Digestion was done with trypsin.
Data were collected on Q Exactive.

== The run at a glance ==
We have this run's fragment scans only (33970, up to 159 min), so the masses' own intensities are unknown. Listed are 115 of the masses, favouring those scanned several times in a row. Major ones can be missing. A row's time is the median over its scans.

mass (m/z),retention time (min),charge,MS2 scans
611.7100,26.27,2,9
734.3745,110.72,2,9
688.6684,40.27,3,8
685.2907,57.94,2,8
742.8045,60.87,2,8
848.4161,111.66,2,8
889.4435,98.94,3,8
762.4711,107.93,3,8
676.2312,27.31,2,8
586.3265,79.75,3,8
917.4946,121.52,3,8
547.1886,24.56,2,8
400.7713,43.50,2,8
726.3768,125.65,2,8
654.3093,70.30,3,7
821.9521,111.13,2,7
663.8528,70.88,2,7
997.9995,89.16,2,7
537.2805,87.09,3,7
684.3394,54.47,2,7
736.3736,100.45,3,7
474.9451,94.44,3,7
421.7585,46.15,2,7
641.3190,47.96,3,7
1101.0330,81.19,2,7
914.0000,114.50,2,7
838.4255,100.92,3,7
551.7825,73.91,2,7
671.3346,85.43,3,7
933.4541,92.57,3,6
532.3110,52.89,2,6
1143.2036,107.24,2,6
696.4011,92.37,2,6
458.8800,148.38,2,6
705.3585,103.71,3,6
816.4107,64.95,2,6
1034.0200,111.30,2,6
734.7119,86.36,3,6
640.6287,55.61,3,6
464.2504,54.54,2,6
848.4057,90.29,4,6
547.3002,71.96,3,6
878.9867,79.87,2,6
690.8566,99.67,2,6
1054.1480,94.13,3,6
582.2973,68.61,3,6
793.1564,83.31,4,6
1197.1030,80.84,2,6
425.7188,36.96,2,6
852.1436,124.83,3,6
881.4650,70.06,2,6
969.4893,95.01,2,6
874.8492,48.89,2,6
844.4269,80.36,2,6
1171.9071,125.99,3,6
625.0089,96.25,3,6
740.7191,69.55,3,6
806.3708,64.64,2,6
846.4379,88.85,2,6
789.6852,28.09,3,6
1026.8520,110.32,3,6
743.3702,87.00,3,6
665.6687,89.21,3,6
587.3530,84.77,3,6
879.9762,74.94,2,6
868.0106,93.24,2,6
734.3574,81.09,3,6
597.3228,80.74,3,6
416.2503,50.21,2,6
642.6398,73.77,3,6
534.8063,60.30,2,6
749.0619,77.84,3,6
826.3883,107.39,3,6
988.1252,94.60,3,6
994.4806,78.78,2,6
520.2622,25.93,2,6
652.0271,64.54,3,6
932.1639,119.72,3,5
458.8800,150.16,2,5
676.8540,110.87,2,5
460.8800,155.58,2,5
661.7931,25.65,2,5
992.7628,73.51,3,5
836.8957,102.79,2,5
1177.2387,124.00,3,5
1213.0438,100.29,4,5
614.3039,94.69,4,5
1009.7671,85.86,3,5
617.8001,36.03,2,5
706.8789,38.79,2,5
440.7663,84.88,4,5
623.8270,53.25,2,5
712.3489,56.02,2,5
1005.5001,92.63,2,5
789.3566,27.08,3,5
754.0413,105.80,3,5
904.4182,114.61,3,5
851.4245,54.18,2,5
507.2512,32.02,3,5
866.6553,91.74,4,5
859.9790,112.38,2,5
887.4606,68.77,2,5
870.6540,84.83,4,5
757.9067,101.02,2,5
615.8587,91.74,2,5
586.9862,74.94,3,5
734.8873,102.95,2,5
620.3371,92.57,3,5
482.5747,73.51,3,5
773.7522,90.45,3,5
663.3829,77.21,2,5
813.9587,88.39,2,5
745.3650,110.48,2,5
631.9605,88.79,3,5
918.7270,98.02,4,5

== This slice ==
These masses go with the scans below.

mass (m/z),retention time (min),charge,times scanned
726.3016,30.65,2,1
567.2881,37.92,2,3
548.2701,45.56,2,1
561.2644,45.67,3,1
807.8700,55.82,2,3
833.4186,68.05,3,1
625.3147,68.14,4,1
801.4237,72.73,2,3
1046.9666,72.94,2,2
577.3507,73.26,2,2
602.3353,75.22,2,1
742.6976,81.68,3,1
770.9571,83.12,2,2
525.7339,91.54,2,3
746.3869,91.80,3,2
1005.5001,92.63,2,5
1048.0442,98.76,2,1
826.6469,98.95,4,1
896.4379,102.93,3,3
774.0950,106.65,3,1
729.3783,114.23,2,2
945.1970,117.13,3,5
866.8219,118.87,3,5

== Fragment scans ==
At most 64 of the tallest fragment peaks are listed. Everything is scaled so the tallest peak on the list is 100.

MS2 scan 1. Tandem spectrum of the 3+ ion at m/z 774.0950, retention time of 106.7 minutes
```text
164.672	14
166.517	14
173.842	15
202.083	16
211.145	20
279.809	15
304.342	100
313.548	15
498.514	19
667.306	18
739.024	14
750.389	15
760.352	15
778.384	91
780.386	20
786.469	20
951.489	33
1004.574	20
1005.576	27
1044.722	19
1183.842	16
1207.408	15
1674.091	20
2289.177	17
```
Fragment matches:
786.469	y7
1004.574	y9
778.384	b8
750.389	a8
Putative peptide: FRGTSSAAPLASGIFALVLEANK
Estimated probability: 60%
Lower-ranked matches: -

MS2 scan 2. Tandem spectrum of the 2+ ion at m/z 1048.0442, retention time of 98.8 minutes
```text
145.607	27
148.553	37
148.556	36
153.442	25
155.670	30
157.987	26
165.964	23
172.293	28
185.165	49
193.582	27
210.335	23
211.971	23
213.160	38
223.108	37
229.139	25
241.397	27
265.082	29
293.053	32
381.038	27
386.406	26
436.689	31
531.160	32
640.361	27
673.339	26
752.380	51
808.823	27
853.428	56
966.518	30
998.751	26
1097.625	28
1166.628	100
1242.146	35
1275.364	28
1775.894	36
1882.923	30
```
Fragment matches:
752.380	y6
853.428	y7
966.518	y8
1166.628	y10
640.361	y11^2+
1882.923	y17
213.160	b2
185.165	a2
Putative peptide: VLGNDTSELSLITTDLEFK
Estimated probability: 90%
Lower-ranked matches: -

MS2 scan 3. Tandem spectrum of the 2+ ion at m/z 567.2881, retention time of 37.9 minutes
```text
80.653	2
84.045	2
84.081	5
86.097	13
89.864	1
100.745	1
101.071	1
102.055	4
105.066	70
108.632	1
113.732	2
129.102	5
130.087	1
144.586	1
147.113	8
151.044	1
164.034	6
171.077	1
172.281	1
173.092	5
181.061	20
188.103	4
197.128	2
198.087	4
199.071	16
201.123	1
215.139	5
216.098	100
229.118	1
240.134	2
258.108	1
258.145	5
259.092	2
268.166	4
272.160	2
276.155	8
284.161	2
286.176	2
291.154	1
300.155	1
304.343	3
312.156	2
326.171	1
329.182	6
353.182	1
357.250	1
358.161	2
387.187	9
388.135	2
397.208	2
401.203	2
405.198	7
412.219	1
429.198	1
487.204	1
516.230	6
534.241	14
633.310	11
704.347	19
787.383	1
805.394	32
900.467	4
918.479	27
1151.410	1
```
Fragment matches:
147.113	y1
276.155	y2
405.198	y3
534.241	y4
633.310	y5
704.347	y6
805.394	y7
918.479	y8
216.098	b2
329.182	b3
129.102	y1-H2O
130.087	y1-NH3
258.145	y2-H2O
387.187	y3-H2O
516.230	y4-H2O
787.383	y7-H2O
900.467	y8-H2O
198.087	b2-H2O
199.071	b2-NH3
312.156	b3-NH3
412.219	b4-H2O
188.103	a2
173.092	int(TA)
197.128	int(LT-H2O)
201.123	int(VE-CO)
215.139	int(LT)
229.118	int(VE)
259.092	int(EE)
268.166	int(LTA-H2O)
272.160	int(TAV)
286.176	int(LTA)
300.155	int(AVE)
358.161	int(VEE)
388.135	int(EEE)
401.203	int(TAVE)
429.198	int(AVEE)
487.204	int(VEEE)
84.045	E-H2O immonium
84.081	K-NH3 immonium
86.097	L/I immonium
101.071	Q immonium
102.055	E immonium
Putative peptide: SQLTAVEEEK
Estimated probability: 99%
Lower-ranked matches: -

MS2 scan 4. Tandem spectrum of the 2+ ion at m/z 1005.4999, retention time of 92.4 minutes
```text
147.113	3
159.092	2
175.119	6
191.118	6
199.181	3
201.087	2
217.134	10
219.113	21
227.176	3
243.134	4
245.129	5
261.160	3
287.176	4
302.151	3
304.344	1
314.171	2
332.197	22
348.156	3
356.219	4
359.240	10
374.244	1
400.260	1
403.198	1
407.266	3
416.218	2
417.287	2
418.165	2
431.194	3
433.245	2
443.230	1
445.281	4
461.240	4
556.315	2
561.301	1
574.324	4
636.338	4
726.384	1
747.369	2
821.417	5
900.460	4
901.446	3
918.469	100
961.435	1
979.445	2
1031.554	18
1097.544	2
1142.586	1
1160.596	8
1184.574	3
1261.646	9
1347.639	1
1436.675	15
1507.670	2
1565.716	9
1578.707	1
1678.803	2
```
Fragment matches: no ion series assigned
Putative peptide: none found

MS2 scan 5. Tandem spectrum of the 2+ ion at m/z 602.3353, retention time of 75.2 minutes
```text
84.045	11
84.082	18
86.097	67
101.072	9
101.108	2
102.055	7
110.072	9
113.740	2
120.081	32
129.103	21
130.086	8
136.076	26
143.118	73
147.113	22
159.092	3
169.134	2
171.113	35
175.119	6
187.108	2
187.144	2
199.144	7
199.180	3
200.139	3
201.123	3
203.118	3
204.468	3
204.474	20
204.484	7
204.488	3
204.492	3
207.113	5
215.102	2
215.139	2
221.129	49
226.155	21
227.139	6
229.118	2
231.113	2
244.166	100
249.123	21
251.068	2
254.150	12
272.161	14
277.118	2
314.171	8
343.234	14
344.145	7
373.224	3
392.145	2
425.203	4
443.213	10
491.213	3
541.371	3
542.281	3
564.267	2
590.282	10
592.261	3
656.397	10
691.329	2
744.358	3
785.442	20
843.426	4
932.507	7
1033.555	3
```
Fragment matches:
147.113	y1
244.166	y2
343.234	y3
541.371	y5
656.397	y6
785.442	y7
932.507	y8
1033.555	y9
171.113	b2
272.161	b3
129.103	y1-H2O
130.086	y1-NH3
226.155	y2-H2O
227.139	y2-NH3
254.150	b3-H2O
744.358	b7-H2O
843.426	b8-H2O
143.118	a2
187.108	int(DV-CO)
187.144	int(LT-CO)
199.144	int(VV)
215.102	int(DV)
215.139	int(LT)
221.129	int(TF-CO)
231.113	int(TF-H2O)
249.123	int(TF)
277.118	int(FE)
314.171	int(DVV)
344.145	int(EDV)
392.145	int(FED)
443.213	int(EDVV)
491.213	int(FEDV)
84.045	E-H2O immonium
84.082	K-NH3 immonium
86.097	L/I immonium
101.108	K immonium
102.055	E immonium
120.081	F immonium
Putative peptide: GLTFEDVVVPK
Estimated probability: 99%
Lower-ranked matches: -

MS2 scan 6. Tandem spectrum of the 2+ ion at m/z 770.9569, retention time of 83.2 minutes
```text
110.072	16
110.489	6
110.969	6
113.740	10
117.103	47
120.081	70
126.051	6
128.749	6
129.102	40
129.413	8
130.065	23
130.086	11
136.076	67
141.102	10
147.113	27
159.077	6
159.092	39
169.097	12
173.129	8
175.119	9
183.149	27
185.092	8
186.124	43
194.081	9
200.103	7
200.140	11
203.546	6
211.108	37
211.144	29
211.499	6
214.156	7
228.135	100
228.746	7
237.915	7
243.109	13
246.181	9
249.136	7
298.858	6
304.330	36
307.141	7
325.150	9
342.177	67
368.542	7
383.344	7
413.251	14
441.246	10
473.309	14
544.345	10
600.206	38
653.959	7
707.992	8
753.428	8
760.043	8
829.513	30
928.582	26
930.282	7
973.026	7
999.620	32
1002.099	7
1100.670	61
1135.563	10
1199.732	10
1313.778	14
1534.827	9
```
Fragment matches:
147.113	y1
246.181	y2
473.309	y4
544.345	y5
829.513	y8
928.582	y9
999.620	y10
1100.670	y11
1199.732	y12
1313.778	y13
228.135	b2
342.177	b3
441.246	b4
129.102	y1-H2O
130.086	y1-NH3
211.108	b2-NH3
325.150	b3-NH3
200.140	a2
413.251	a4
Putative peptide: VQNVTAVTAIANIVK
Estimated probability: 99%
Lower-ranked matches: -

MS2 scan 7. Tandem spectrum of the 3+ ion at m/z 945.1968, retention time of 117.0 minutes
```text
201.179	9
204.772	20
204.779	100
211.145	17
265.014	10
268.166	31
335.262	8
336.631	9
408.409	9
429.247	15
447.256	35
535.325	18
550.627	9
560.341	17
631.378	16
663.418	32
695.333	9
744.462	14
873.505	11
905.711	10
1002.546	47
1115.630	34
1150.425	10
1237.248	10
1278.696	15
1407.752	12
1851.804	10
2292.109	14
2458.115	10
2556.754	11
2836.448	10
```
Fragment matches:
447.256	y4
560.341	y5
631.378	y6
744.462	y7
873.505	y8
1002.546	y9
1115.630	y10
1278.696	y11
211.145	b2
268.166	b3
535.325	b6
663.418	b7
429.247	y4-H2O
Putative peptide: PLGPGLKPPLENTLQYLEEIAIQTAK
Estimated probability: 90%
Lower-ranked matches: -

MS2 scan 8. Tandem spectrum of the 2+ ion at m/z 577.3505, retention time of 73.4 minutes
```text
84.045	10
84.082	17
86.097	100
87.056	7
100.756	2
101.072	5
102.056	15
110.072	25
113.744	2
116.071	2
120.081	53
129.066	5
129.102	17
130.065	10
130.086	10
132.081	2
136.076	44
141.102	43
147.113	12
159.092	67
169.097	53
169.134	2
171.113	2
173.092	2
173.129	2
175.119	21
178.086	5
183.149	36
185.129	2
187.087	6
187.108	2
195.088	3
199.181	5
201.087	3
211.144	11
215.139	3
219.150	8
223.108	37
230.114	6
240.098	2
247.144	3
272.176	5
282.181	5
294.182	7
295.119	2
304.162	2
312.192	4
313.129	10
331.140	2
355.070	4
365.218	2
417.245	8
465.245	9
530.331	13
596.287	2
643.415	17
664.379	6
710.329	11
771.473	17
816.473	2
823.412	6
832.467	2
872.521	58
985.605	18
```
Fragment matches:
175.119	y1
304.162	y2
417.245	y3
530.331	y4
643.415	y5
771.473	y6
872.521	y7
985.605	y8
169.097	b2
282.181	b3
365.218	b4-H2O
141.102	a2
183.149	int(PI-CO)
211.144	int(PI)
215.139	int(IT)
230.114	int(TQ)
294.182	int(PIT-H2O)
312.192	int(PIT)
84.045	E-H2O immonium
86.097	L/I immonium
101.072	Q immonium
102.056	E immonium
Putative peptide: APITQLLIER
Estimated probability: 75%
Lower-ranked matches: -

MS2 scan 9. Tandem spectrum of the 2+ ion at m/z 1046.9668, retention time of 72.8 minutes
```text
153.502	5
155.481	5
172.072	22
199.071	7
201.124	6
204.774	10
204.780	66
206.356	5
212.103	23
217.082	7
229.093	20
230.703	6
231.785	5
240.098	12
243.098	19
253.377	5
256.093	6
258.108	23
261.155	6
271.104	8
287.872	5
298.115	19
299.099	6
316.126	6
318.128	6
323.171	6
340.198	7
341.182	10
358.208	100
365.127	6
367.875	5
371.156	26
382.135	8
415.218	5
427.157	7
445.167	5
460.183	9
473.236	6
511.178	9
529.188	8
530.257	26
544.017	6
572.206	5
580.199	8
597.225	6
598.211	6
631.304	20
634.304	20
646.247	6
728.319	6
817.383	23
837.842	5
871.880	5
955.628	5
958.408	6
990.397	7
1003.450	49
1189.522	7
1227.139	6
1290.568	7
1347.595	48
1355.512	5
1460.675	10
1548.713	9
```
Fragment matches:
261.155	y2
358.208	y3
473.236	y4
530.257	y5
631.304	y6
817.383	y7
1003.450	y9
1189.522	y10
1290.568	y11
1347.595	y12
1460.675	y13
172.072	b2
229.093	b3
316.126	b4
445.167	b5
340.198	y3-H2O
341.182	y3-NH3
298.115	b4-H2O
299.099	b4-NH3
427.157	b5-H2O
529.188	b6-NH3
728.319	b8-H2O
199.071	int(SE-H2O)
201.124	int(SL)
212.103	int(PN)
217.082	int(SE)
318.128	int(SET)
371.156	int(TGDP)
460.183	int(WTGD)
Putative peptide: NGGSETSLGTWGEWTGDPNK
Estimated probability: 99%
Lower-ranked matches: -

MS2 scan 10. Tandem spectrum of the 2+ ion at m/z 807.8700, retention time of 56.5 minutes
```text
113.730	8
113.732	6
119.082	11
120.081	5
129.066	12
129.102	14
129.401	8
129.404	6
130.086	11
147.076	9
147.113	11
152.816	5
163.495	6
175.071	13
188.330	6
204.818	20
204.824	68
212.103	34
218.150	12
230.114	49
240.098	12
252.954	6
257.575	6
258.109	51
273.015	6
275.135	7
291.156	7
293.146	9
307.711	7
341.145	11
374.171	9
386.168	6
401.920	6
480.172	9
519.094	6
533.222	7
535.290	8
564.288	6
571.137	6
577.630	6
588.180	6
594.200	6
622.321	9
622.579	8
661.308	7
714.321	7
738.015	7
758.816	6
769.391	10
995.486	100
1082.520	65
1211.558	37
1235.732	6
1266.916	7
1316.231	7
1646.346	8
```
Fragment matches:
147.113	y1
218.150	y2
535.290	y5
622.321	y6
769.391	y7
995.486	y9
1082.520	y10
1211.558	y11
175.071	b2
533.222	b5
129.102	y1-H2O
130.086	y1-NH3
661.308	y12-H2O^2+
258.109	b3-H2O
386.168	b4-H2O
147.076	a2
212.103	int(TQ-H2O)
230.114	int(TQ)
374.171	int(PEF)
120.081	F immonium
Putative peptide: SSTQESPEFSCTLAK
Estimated probability: 99%
Lower-ranked matches: -

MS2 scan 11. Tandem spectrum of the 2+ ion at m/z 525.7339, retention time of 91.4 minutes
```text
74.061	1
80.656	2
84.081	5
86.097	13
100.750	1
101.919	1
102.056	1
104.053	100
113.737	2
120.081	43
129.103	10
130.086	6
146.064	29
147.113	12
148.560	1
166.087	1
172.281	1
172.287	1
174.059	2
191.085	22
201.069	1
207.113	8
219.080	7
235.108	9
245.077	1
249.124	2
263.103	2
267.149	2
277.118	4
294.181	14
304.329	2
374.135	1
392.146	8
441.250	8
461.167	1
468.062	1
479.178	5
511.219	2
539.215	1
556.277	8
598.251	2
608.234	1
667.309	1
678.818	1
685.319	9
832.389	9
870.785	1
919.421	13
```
Fragment matches:
147.113	y1
294.181	y2
441.250	y3
556.277	y4
685.319	y5
832.389	y6
919.421	y7
219.080	b2
129.103	y1-H2O
130.086	y1-NH3
667.309	y5-H2O
201.069	b2-H2O
191.085	a2
207.113	int(SF-CO)
235.108	int(SF)
245.077	int(ED)
249.124	int(FE-CO)
263.103	int(DF)
277.118	int(FE)
374.135	int(FED-H2O)
392.146	int(FED)
479.178	int(SFED)
539.215	int(FEDF)
84.081	K-NH3 immonium
102.056	E immonium
104.053	M immonium
120.081	F immonium
Putative peptide: MSFEDFFK
Estimated probability: 99%
Lower-ranked matches: -

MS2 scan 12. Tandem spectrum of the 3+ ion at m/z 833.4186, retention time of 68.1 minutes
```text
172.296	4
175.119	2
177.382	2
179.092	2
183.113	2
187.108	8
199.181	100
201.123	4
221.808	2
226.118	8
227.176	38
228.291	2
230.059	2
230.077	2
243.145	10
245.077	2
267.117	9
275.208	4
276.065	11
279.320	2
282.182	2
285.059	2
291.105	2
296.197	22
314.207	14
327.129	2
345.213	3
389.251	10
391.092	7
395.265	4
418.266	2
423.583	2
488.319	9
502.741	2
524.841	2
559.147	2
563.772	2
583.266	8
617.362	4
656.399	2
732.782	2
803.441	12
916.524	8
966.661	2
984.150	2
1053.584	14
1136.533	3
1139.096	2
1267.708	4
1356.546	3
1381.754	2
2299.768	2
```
Fragment matches:
275.208	y2
389.251	y3
488.319	y4
617.362	y5
803.441	y6
916.524	y7
1053.584	y8
1267.708	y10
1381.754	y11
1136.533	y19^2+
227.176	b2
314.207	b3
296.197	b3-H2O
395.265	b4-H2O
199.181	a2
183.113	int(IS-H2O)
187.108	int(SV)
201.123	int(IS)
243.145	int(NK)
276.065	int(C[Carbamidomethyl]D)
391.092	int(C[Carbamidomethyl]DD)
Putative peptide: IISVC[Carbamidomethyl]DDGEQNTIHLWEVNKK
Estimated probability: 99%
Lower-ranked matches: -

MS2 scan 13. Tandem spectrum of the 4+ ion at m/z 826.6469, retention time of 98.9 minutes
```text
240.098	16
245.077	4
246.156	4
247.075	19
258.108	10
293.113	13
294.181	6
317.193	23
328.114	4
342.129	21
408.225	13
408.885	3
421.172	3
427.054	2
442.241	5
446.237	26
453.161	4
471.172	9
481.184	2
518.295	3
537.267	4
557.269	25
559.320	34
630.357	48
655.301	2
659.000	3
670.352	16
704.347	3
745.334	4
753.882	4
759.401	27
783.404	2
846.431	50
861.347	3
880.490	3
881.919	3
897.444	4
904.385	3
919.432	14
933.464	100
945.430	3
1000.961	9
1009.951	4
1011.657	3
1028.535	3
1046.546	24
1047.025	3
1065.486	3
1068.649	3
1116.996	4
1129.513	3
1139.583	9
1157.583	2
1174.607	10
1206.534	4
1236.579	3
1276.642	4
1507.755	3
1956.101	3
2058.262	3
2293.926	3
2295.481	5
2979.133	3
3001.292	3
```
Fragment matches:
246.156	y2
317.193	y3
446.237	y4
559.320	y5
630.357	y6
759.401	y7
846.431	y8
933.464	y9
1046.546	y10
1174.607	y11
442.241	b4
557.269	b5
670.352	b6
880.490	b8
1139.583	b10
1276.642	b11
704.347	b12^2+
753.882	b13^2+
919.432	b16^2+
1000.961	b17^2+
1065.486	b18^2+
1129.513	b19^2+
1028.535	y10-H2O
1157.583	y11-NH3
240.098	int(EQ-H2O)
245.077	int(DE)
258.108	int(EQ)
293.113	int(EY)
421.172	int(YEQ)
Putative peptide: ARVDDLPLC[Carbamidomethyl]VHMVSDEYEQLSSEALEAAR
Estimated probability: 99%
Lower-ranked matches: -

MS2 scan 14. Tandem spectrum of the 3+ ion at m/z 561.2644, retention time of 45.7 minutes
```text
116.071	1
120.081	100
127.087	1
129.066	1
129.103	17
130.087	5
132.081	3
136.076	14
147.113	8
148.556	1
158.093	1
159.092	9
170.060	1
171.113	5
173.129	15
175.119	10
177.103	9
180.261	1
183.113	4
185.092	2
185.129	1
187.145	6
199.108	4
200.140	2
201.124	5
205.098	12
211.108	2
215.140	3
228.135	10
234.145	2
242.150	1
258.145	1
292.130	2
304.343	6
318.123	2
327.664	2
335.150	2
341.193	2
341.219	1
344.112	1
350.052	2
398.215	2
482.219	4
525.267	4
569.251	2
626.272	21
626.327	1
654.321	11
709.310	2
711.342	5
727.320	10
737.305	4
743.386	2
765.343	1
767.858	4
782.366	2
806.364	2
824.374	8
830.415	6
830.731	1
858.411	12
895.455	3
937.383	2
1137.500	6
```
Fragment matches:
175.119	y1
335.150	y2
482.219	y3
569.251	y4
626.272	y5
727.320	y6
824.374	y7
1137.500	y10
767.858	y14^2+
205.098	b2
858.411	b8
158.093	y1-NH3
318.123	y2-NH3
709.310	y6-H2O
806.364	y7-H2O
177.103	a2
830.415	a8
171.113	int(PT-CO)
185.092	int(PS)
199.108	int(PT)
292.130	int(GSF)
341.193	int(PSR)
398.215	int(GPSR)
654.321	int(PSRPSE)
120.081	F immonium
Putative peptide: FGPSRPSEPTGSFC[Carbamidomethyl]R
Estimated probability: 99%
Lower-ranked matches: -

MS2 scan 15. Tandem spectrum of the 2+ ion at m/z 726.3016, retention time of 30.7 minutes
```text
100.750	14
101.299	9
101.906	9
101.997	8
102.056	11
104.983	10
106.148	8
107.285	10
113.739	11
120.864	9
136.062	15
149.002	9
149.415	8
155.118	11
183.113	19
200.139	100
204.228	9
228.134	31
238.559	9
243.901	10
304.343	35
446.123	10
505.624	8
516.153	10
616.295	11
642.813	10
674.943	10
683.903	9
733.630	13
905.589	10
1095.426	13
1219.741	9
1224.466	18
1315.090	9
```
Fragment matches:
1095.426	y9
1224.466	y10
228.134	b2
200.139	a2
102.056	E immonium
Putative peptide: NLEDAC[Carbamidomethyl]ENTEEK
Estimated probability: 60%
Lower-ranked matches: -

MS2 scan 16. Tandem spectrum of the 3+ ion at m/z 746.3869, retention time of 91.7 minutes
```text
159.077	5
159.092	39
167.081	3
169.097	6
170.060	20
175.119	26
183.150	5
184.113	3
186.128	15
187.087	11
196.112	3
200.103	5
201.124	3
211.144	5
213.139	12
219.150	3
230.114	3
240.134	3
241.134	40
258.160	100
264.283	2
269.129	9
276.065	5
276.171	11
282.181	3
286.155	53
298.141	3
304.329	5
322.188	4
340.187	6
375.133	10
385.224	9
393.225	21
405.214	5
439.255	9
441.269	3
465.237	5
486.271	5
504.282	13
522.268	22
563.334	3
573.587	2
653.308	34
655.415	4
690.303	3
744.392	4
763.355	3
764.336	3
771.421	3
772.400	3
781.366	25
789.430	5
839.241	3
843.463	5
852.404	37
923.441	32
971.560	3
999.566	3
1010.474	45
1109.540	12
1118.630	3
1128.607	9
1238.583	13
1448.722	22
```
Fragment matches:
175.119	y1
322.188	y2
393.225	y3
522.268	y4
653.308	y5
781.366	y6
852.404	y7
923.441	y8
1010.474	y9
1109.540	y10
1238.583	y11
1448.722	y13
286.155	b2
385.224	b3
789.430	b6
999.566	b8
1128.607	b9
763.355	y6-H2O
764.336	y6-NH3
771.421	b6-H2O
772.400	b6-NH3
258.160	a2
159.077	int(SA)
183.150	int(PL-CO)
200.103	int(AQ)
211.144	int(PL)
230.114	int(SAA)
276.171	int(FK)
340.187	int(EPL)
405.214	int(FKE)
439.255	int(PLEV)
504.282	int(VFKE)
159.092	W immonium
Putative peptide: WVVFKEPLEVSAAQMEAFR
Estimated probability: 99%
Lower-ranked matches: -

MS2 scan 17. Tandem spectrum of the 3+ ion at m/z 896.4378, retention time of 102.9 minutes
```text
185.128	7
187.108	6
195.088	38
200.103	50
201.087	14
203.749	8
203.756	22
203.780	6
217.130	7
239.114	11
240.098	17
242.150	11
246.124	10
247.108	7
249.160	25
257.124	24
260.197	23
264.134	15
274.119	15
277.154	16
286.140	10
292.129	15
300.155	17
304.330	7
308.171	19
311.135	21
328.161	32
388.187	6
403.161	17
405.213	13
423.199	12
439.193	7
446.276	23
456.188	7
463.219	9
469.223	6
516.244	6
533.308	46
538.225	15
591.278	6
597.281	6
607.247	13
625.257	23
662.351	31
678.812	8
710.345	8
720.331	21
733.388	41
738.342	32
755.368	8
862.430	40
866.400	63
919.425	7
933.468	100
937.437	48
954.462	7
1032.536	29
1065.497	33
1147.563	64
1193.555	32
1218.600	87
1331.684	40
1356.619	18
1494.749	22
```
Fragment matches:
260.197	y2
446.276	y3
533.308	y4
662.351	y5
733.388	y6
862.430	y7
933.468	y8
1032.536	y9
1147.563	y10
1218.600	y11
1331.684	y12
1494.749	y13
195.088	b2
308.171	b3
423.199	b4
538.225	b5
625.257	b6
738.342	b7
866.400	b8
937.437	b9
469.223	b9^2+
1065.497	b10
1193.555	b11
597.281	b11^2+
1356.619	b12
678.812	b12^2+
607.247	b6-H2O
720.331	b7-H2O
919.425	b9-H2O
710.345	a7
185.128	int(LA)
200.103	int(QA)
201.087	int(AE)
242.150	int(LQ)
246.124	int(SW-CO)
249.160	int(YL-CO)
257.124	int(QQ)
264.134	int(QY-CO)
274.119	int(SW)
277.154	int(YL)
286.140	int(ADV)
292.129	int(QY)
300.155	int(LAD)
328.161	int(QAQ)
403.161	int(ESW)
405.213	int(QYL)
463.219	int(YLAD)
516.244	int(ESWL)
Putative peptide: GHLDDSLQAQQYLADVAEAESWLK
Estimated probability: 99%
Lower-ranked matches: -

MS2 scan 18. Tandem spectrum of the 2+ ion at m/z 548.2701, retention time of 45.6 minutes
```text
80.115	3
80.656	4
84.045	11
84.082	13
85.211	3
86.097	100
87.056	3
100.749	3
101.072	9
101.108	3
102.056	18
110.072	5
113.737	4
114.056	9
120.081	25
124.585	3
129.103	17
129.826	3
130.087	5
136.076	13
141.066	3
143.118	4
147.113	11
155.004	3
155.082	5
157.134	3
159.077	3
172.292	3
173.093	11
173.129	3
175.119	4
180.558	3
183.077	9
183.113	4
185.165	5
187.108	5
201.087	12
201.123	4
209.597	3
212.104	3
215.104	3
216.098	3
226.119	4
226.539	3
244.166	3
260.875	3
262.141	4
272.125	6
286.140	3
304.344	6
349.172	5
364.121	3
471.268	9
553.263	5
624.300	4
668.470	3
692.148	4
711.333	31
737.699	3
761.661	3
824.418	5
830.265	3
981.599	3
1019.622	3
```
Fragment matches:
147.113	y1
262.141	y2
349.172	y3
553.263	y5
624.300	y6
711.333	y7
824.418	y8
201.087	b2
272.125	b3
129.103	y1-H2O
130.087	y1-NH3
183.077	b2-H2O
102.056	a1
173.093	a2
141.066	int(SA-H2O)
159.077	int(SA)
173.129	int(LS-CO)
183.113	int(LS-H2O)
201.123	int(LS)
216.098	int(SAG)
84.045	E-H2O immonium
84.082	K-NH3 immonium
86.097	L/I immonium
101.108	K immonium
120.081	F immonium
Putative peptide: EAALSAGFSDK
Estimated probability: 99%
Lower-ranked matches: -

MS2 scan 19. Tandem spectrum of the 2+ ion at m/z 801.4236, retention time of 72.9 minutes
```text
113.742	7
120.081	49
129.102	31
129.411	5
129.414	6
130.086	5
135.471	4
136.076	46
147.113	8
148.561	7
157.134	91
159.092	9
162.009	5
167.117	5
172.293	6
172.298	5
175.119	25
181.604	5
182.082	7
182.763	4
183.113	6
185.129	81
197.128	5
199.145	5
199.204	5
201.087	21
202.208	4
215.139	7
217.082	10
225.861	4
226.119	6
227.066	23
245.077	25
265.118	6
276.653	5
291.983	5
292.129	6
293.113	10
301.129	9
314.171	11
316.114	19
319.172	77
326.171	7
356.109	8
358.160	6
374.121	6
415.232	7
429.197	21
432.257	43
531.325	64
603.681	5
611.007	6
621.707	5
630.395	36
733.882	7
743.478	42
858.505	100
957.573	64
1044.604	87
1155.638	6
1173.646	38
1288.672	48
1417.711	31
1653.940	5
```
Fragment matches:
175.119	y1
319.172	y3
432.257	y4
531.325	y5
630.395	y6
743.478	y7
858.505	y8
957.573	y9
1044.604	y10
1173.646	y11
1288.672	y12
1417.711	y13
185.129	b2
314.171	b3
429.197	b4
415.232	y4-NH3
1155.638	y11-H2O
167.117	b2-H2O
157.134	a2
199.145	int(VV)
201.087	int(AE)
217.082	int(ES)
227.066	int(ED-H2O)
245.077	int(ED)
316.114	int(AED)
356.109	int(EDE-H2O)
374.121	int(EDE)
Putative peptide: LAEDESVDLVVIGSR
Estimated probability: 99%
Lower-ranked matches: -

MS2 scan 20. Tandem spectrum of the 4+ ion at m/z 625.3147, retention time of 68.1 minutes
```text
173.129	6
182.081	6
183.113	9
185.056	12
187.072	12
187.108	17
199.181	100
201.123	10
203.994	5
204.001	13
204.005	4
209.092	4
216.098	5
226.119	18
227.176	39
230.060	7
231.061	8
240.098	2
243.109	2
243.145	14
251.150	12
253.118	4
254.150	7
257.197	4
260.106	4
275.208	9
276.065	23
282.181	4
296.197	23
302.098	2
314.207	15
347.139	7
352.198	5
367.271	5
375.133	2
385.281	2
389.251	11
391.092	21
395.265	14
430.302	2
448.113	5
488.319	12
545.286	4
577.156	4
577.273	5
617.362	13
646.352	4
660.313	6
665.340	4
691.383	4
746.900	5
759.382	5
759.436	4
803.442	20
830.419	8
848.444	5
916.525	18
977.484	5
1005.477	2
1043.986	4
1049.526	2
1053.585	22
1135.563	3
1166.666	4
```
The same neutral mass as scan 12, at another charge and at about the same time. Recurring here: that scan's b3, y2, y3, y4, y5, y6, y7 and y8.
Fragment matches:
275.208	y2
389.251	y3
488.319	y4
617.362	y5
803.442	y6
916.525	y7
1053.585	y8
1166.666	y9
691.383	y11^2+
848.444	y14^2+
227.176	b2
314.207	b3
257.197	y2-H2O
746.900	y12-NH3^2+
296.197	b3-H2O
395.265	b4-H2O
199.181	a2
173.129	int(IS-CO)
183.113	int(IS-H2O)
187.072	int(GE)
187.108	int(SV)
201.123	int(IS)
216.098	int(NT)
231.061	int(DD)
243.109	int(QN)
243.145	int(NK)
251.150	int(IH)
260.106	int(VC[Carbamidomethyl])
276.065	int(C[Carbamidomethyl]D)
302.098	int(DGE)
347.139	int(SVC[Carbamidomethyl])
352.198	int(TIH)
375.133	int(VC[Carbamidomethyl]D)
391.092	int(C[Carbamidomethyl]DD)
448.113	int(C[Carbamidomethyl]DDG)
Putative peptide: IISVC[Carbamidomethyl]DDGEQNTIHLWEVNKK
Estimated probability: 99%
Lower-ranked matches: -

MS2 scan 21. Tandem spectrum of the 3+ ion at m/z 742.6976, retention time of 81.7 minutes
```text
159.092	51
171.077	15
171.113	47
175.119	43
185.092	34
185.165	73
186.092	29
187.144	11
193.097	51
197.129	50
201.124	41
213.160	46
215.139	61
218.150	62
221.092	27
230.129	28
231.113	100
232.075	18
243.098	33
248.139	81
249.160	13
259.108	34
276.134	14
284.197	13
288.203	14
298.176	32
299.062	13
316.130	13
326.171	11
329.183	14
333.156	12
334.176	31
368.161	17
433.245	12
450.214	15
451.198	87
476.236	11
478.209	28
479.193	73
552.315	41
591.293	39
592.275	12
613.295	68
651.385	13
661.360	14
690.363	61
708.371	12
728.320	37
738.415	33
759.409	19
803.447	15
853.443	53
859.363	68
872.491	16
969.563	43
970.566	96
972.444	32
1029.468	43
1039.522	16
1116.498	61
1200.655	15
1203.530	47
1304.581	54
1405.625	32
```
Fragment matches:
218.150	y2
476.236	y4
613.295	y5
728.320	y6
859.363	y7
972.444	y8
1029.468	y9
1116.498	y10
1203.530	y11
1304.581	y12
1405.625	y13
276.134	b2
333.156	b3
708.371	b6
201.124	y2-NH3
329.183	y3-H2O
259.108	b2-NH3
316.130	b3-NH3
478.209	b4-H2O
479.193	b4-NH3
591.293	b5-H2O
592.275	b5-NH3
690.363	b6-H2O
803.447	b7-H2O
248.139	a2
171.113	int(GI)
185.165	int(LV-CO)
187.144	int(LT-CO)
193.097	int(GY-CO)
197.129	int(LT-H2O)
213.160	int(LV)
215.139	int(LT)
221.092	int(GY)
334.176	int(GYL)
368.161	int(FGY)
433.245	int(GYLV)
Putative peptide: QFGYLVLTTSSGIMDHEEAK
Estimated probability: 99%
Lower-ranked matches: -

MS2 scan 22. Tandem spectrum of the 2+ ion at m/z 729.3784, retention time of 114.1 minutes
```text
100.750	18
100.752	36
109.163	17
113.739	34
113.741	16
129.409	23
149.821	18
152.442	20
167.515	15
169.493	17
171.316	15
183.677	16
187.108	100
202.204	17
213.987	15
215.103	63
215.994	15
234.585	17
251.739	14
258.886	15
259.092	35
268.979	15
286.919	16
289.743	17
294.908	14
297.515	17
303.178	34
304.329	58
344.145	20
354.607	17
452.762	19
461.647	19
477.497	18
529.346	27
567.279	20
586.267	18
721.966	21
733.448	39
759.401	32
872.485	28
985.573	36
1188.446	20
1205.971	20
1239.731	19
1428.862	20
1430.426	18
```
Fragment matches:
303.178	y3
529.346	y5
759.401	y7
872.485	y8
985.573	y9
215.103	b2
344.145	b3
586.267	b5
187.108	a2
Putative peptide: DVEEILDDLIAGR
Estimated probability: 99%
Lower-ranked matches: -

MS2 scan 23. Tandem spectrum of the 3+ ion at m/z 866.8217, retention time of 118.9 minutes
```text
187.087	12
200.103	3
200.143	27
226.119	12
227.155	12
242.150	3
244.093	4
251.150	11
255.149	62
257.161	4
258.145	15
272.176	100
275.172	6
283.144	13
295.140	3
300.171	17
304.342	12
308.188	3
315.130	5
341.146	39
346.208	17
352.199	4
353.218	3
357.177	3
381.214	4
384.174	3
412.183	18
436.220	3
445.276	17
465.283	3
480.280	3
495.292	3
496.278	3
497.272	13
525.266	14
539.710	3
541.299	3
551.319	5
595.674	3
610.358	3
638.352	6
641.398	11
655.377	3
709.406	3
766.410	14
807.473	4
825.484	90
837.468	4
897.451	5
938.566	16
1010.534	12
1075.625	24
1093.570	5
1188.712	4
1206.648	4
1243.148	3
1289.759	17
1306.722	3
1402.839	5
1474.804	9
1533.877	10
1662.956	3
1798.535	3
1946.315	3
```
Fragment matches:
275.172	y2
346.208	y3
445.276	y4
641.398	y6
825.484	y8
938.566	y9
1075.625	y10
1188.712	y11
1289.759	y12
1402.839	y13
1533.877	y14
300.171	b2
257.161	y2-H2O
258.145	y2-NH3
807.473	y8-H2O
272.176	a2
200.103	int(AQ)
226.119	int(PAG)
242.150	int(LQ)
244.093	int(AGD)
251.150	int(IH)
315.130	int(AGDA)
341.146	int(PAGD)
352.199	int(TIH)
357.177	int(GDAL)
381.214	int(PSPV)
412.183	int(PAGDA)
465.283	int(ITIH)
480.280	int(PSPVV)
495.292	int(PVVAQ)
525.266	int(PAGDAL)
551.319	int(PSPVVA)
Putative peptide: WLPAGDALLQMITIHLPSPVVAQK
Estimated probability: 99%
Lower-ranked matches: -

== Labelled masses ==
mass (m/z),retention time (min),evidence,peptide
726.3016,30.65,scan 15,NLEDAC[Carbamidomethyl]ENTEEK (uncertain)
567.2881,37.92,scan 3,SQLTAVEEEK
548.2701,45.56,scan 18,EAALSAGFSDK
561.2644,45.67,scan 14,FGPSRPSEPTGSFC[Carbamidomethyl]R
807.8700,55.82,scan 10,SSTQESPEFSCTLAK
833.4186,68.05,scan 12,IISVC[Carbamidomethyl]DDGEQNTIHLWEVNKK
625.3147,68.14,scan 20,IISVC[Carbamidomethyl]DDGEQNTIHLWEVNKK
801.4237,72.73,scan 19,LAEDESVDLVVIGSR
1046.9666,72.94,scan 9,NGGSETSLGTWGEWTGDPNK
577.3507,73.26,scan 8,APITQLLIER (uncertain)
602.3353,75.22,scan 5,GLTFEDVVVPK
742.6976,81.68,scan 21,QFGYLVLTTSSGIMDHEEAK
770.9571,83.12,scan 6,VQNVTAVTAIANIVK
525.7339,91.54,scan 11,MSFEDFFK
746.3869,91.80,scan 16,WVVFKEPLEVSAAQMEAFR
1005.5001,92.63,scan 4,not assigned
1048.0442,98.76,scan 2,VLGNDTSELSLITTDLEFK
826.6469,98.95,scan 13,ARVDDLPLC[Carbamidomethyl]VHMVSDEYEQLSSEALEAAR
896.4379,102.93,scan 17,GHLDDSLQAQQYLADVAEAESWLK
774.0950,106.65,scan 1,FRGTSSAAPLASGIFALVLEANK (uncertain)
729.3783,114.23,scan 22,DVEEILDDLIAGR
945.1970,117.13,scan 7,PLGPGLKPPLENTLQYLEEIAIQTAK
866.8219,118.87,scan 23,WLPAGDALLQMITIHLPSPVVAQK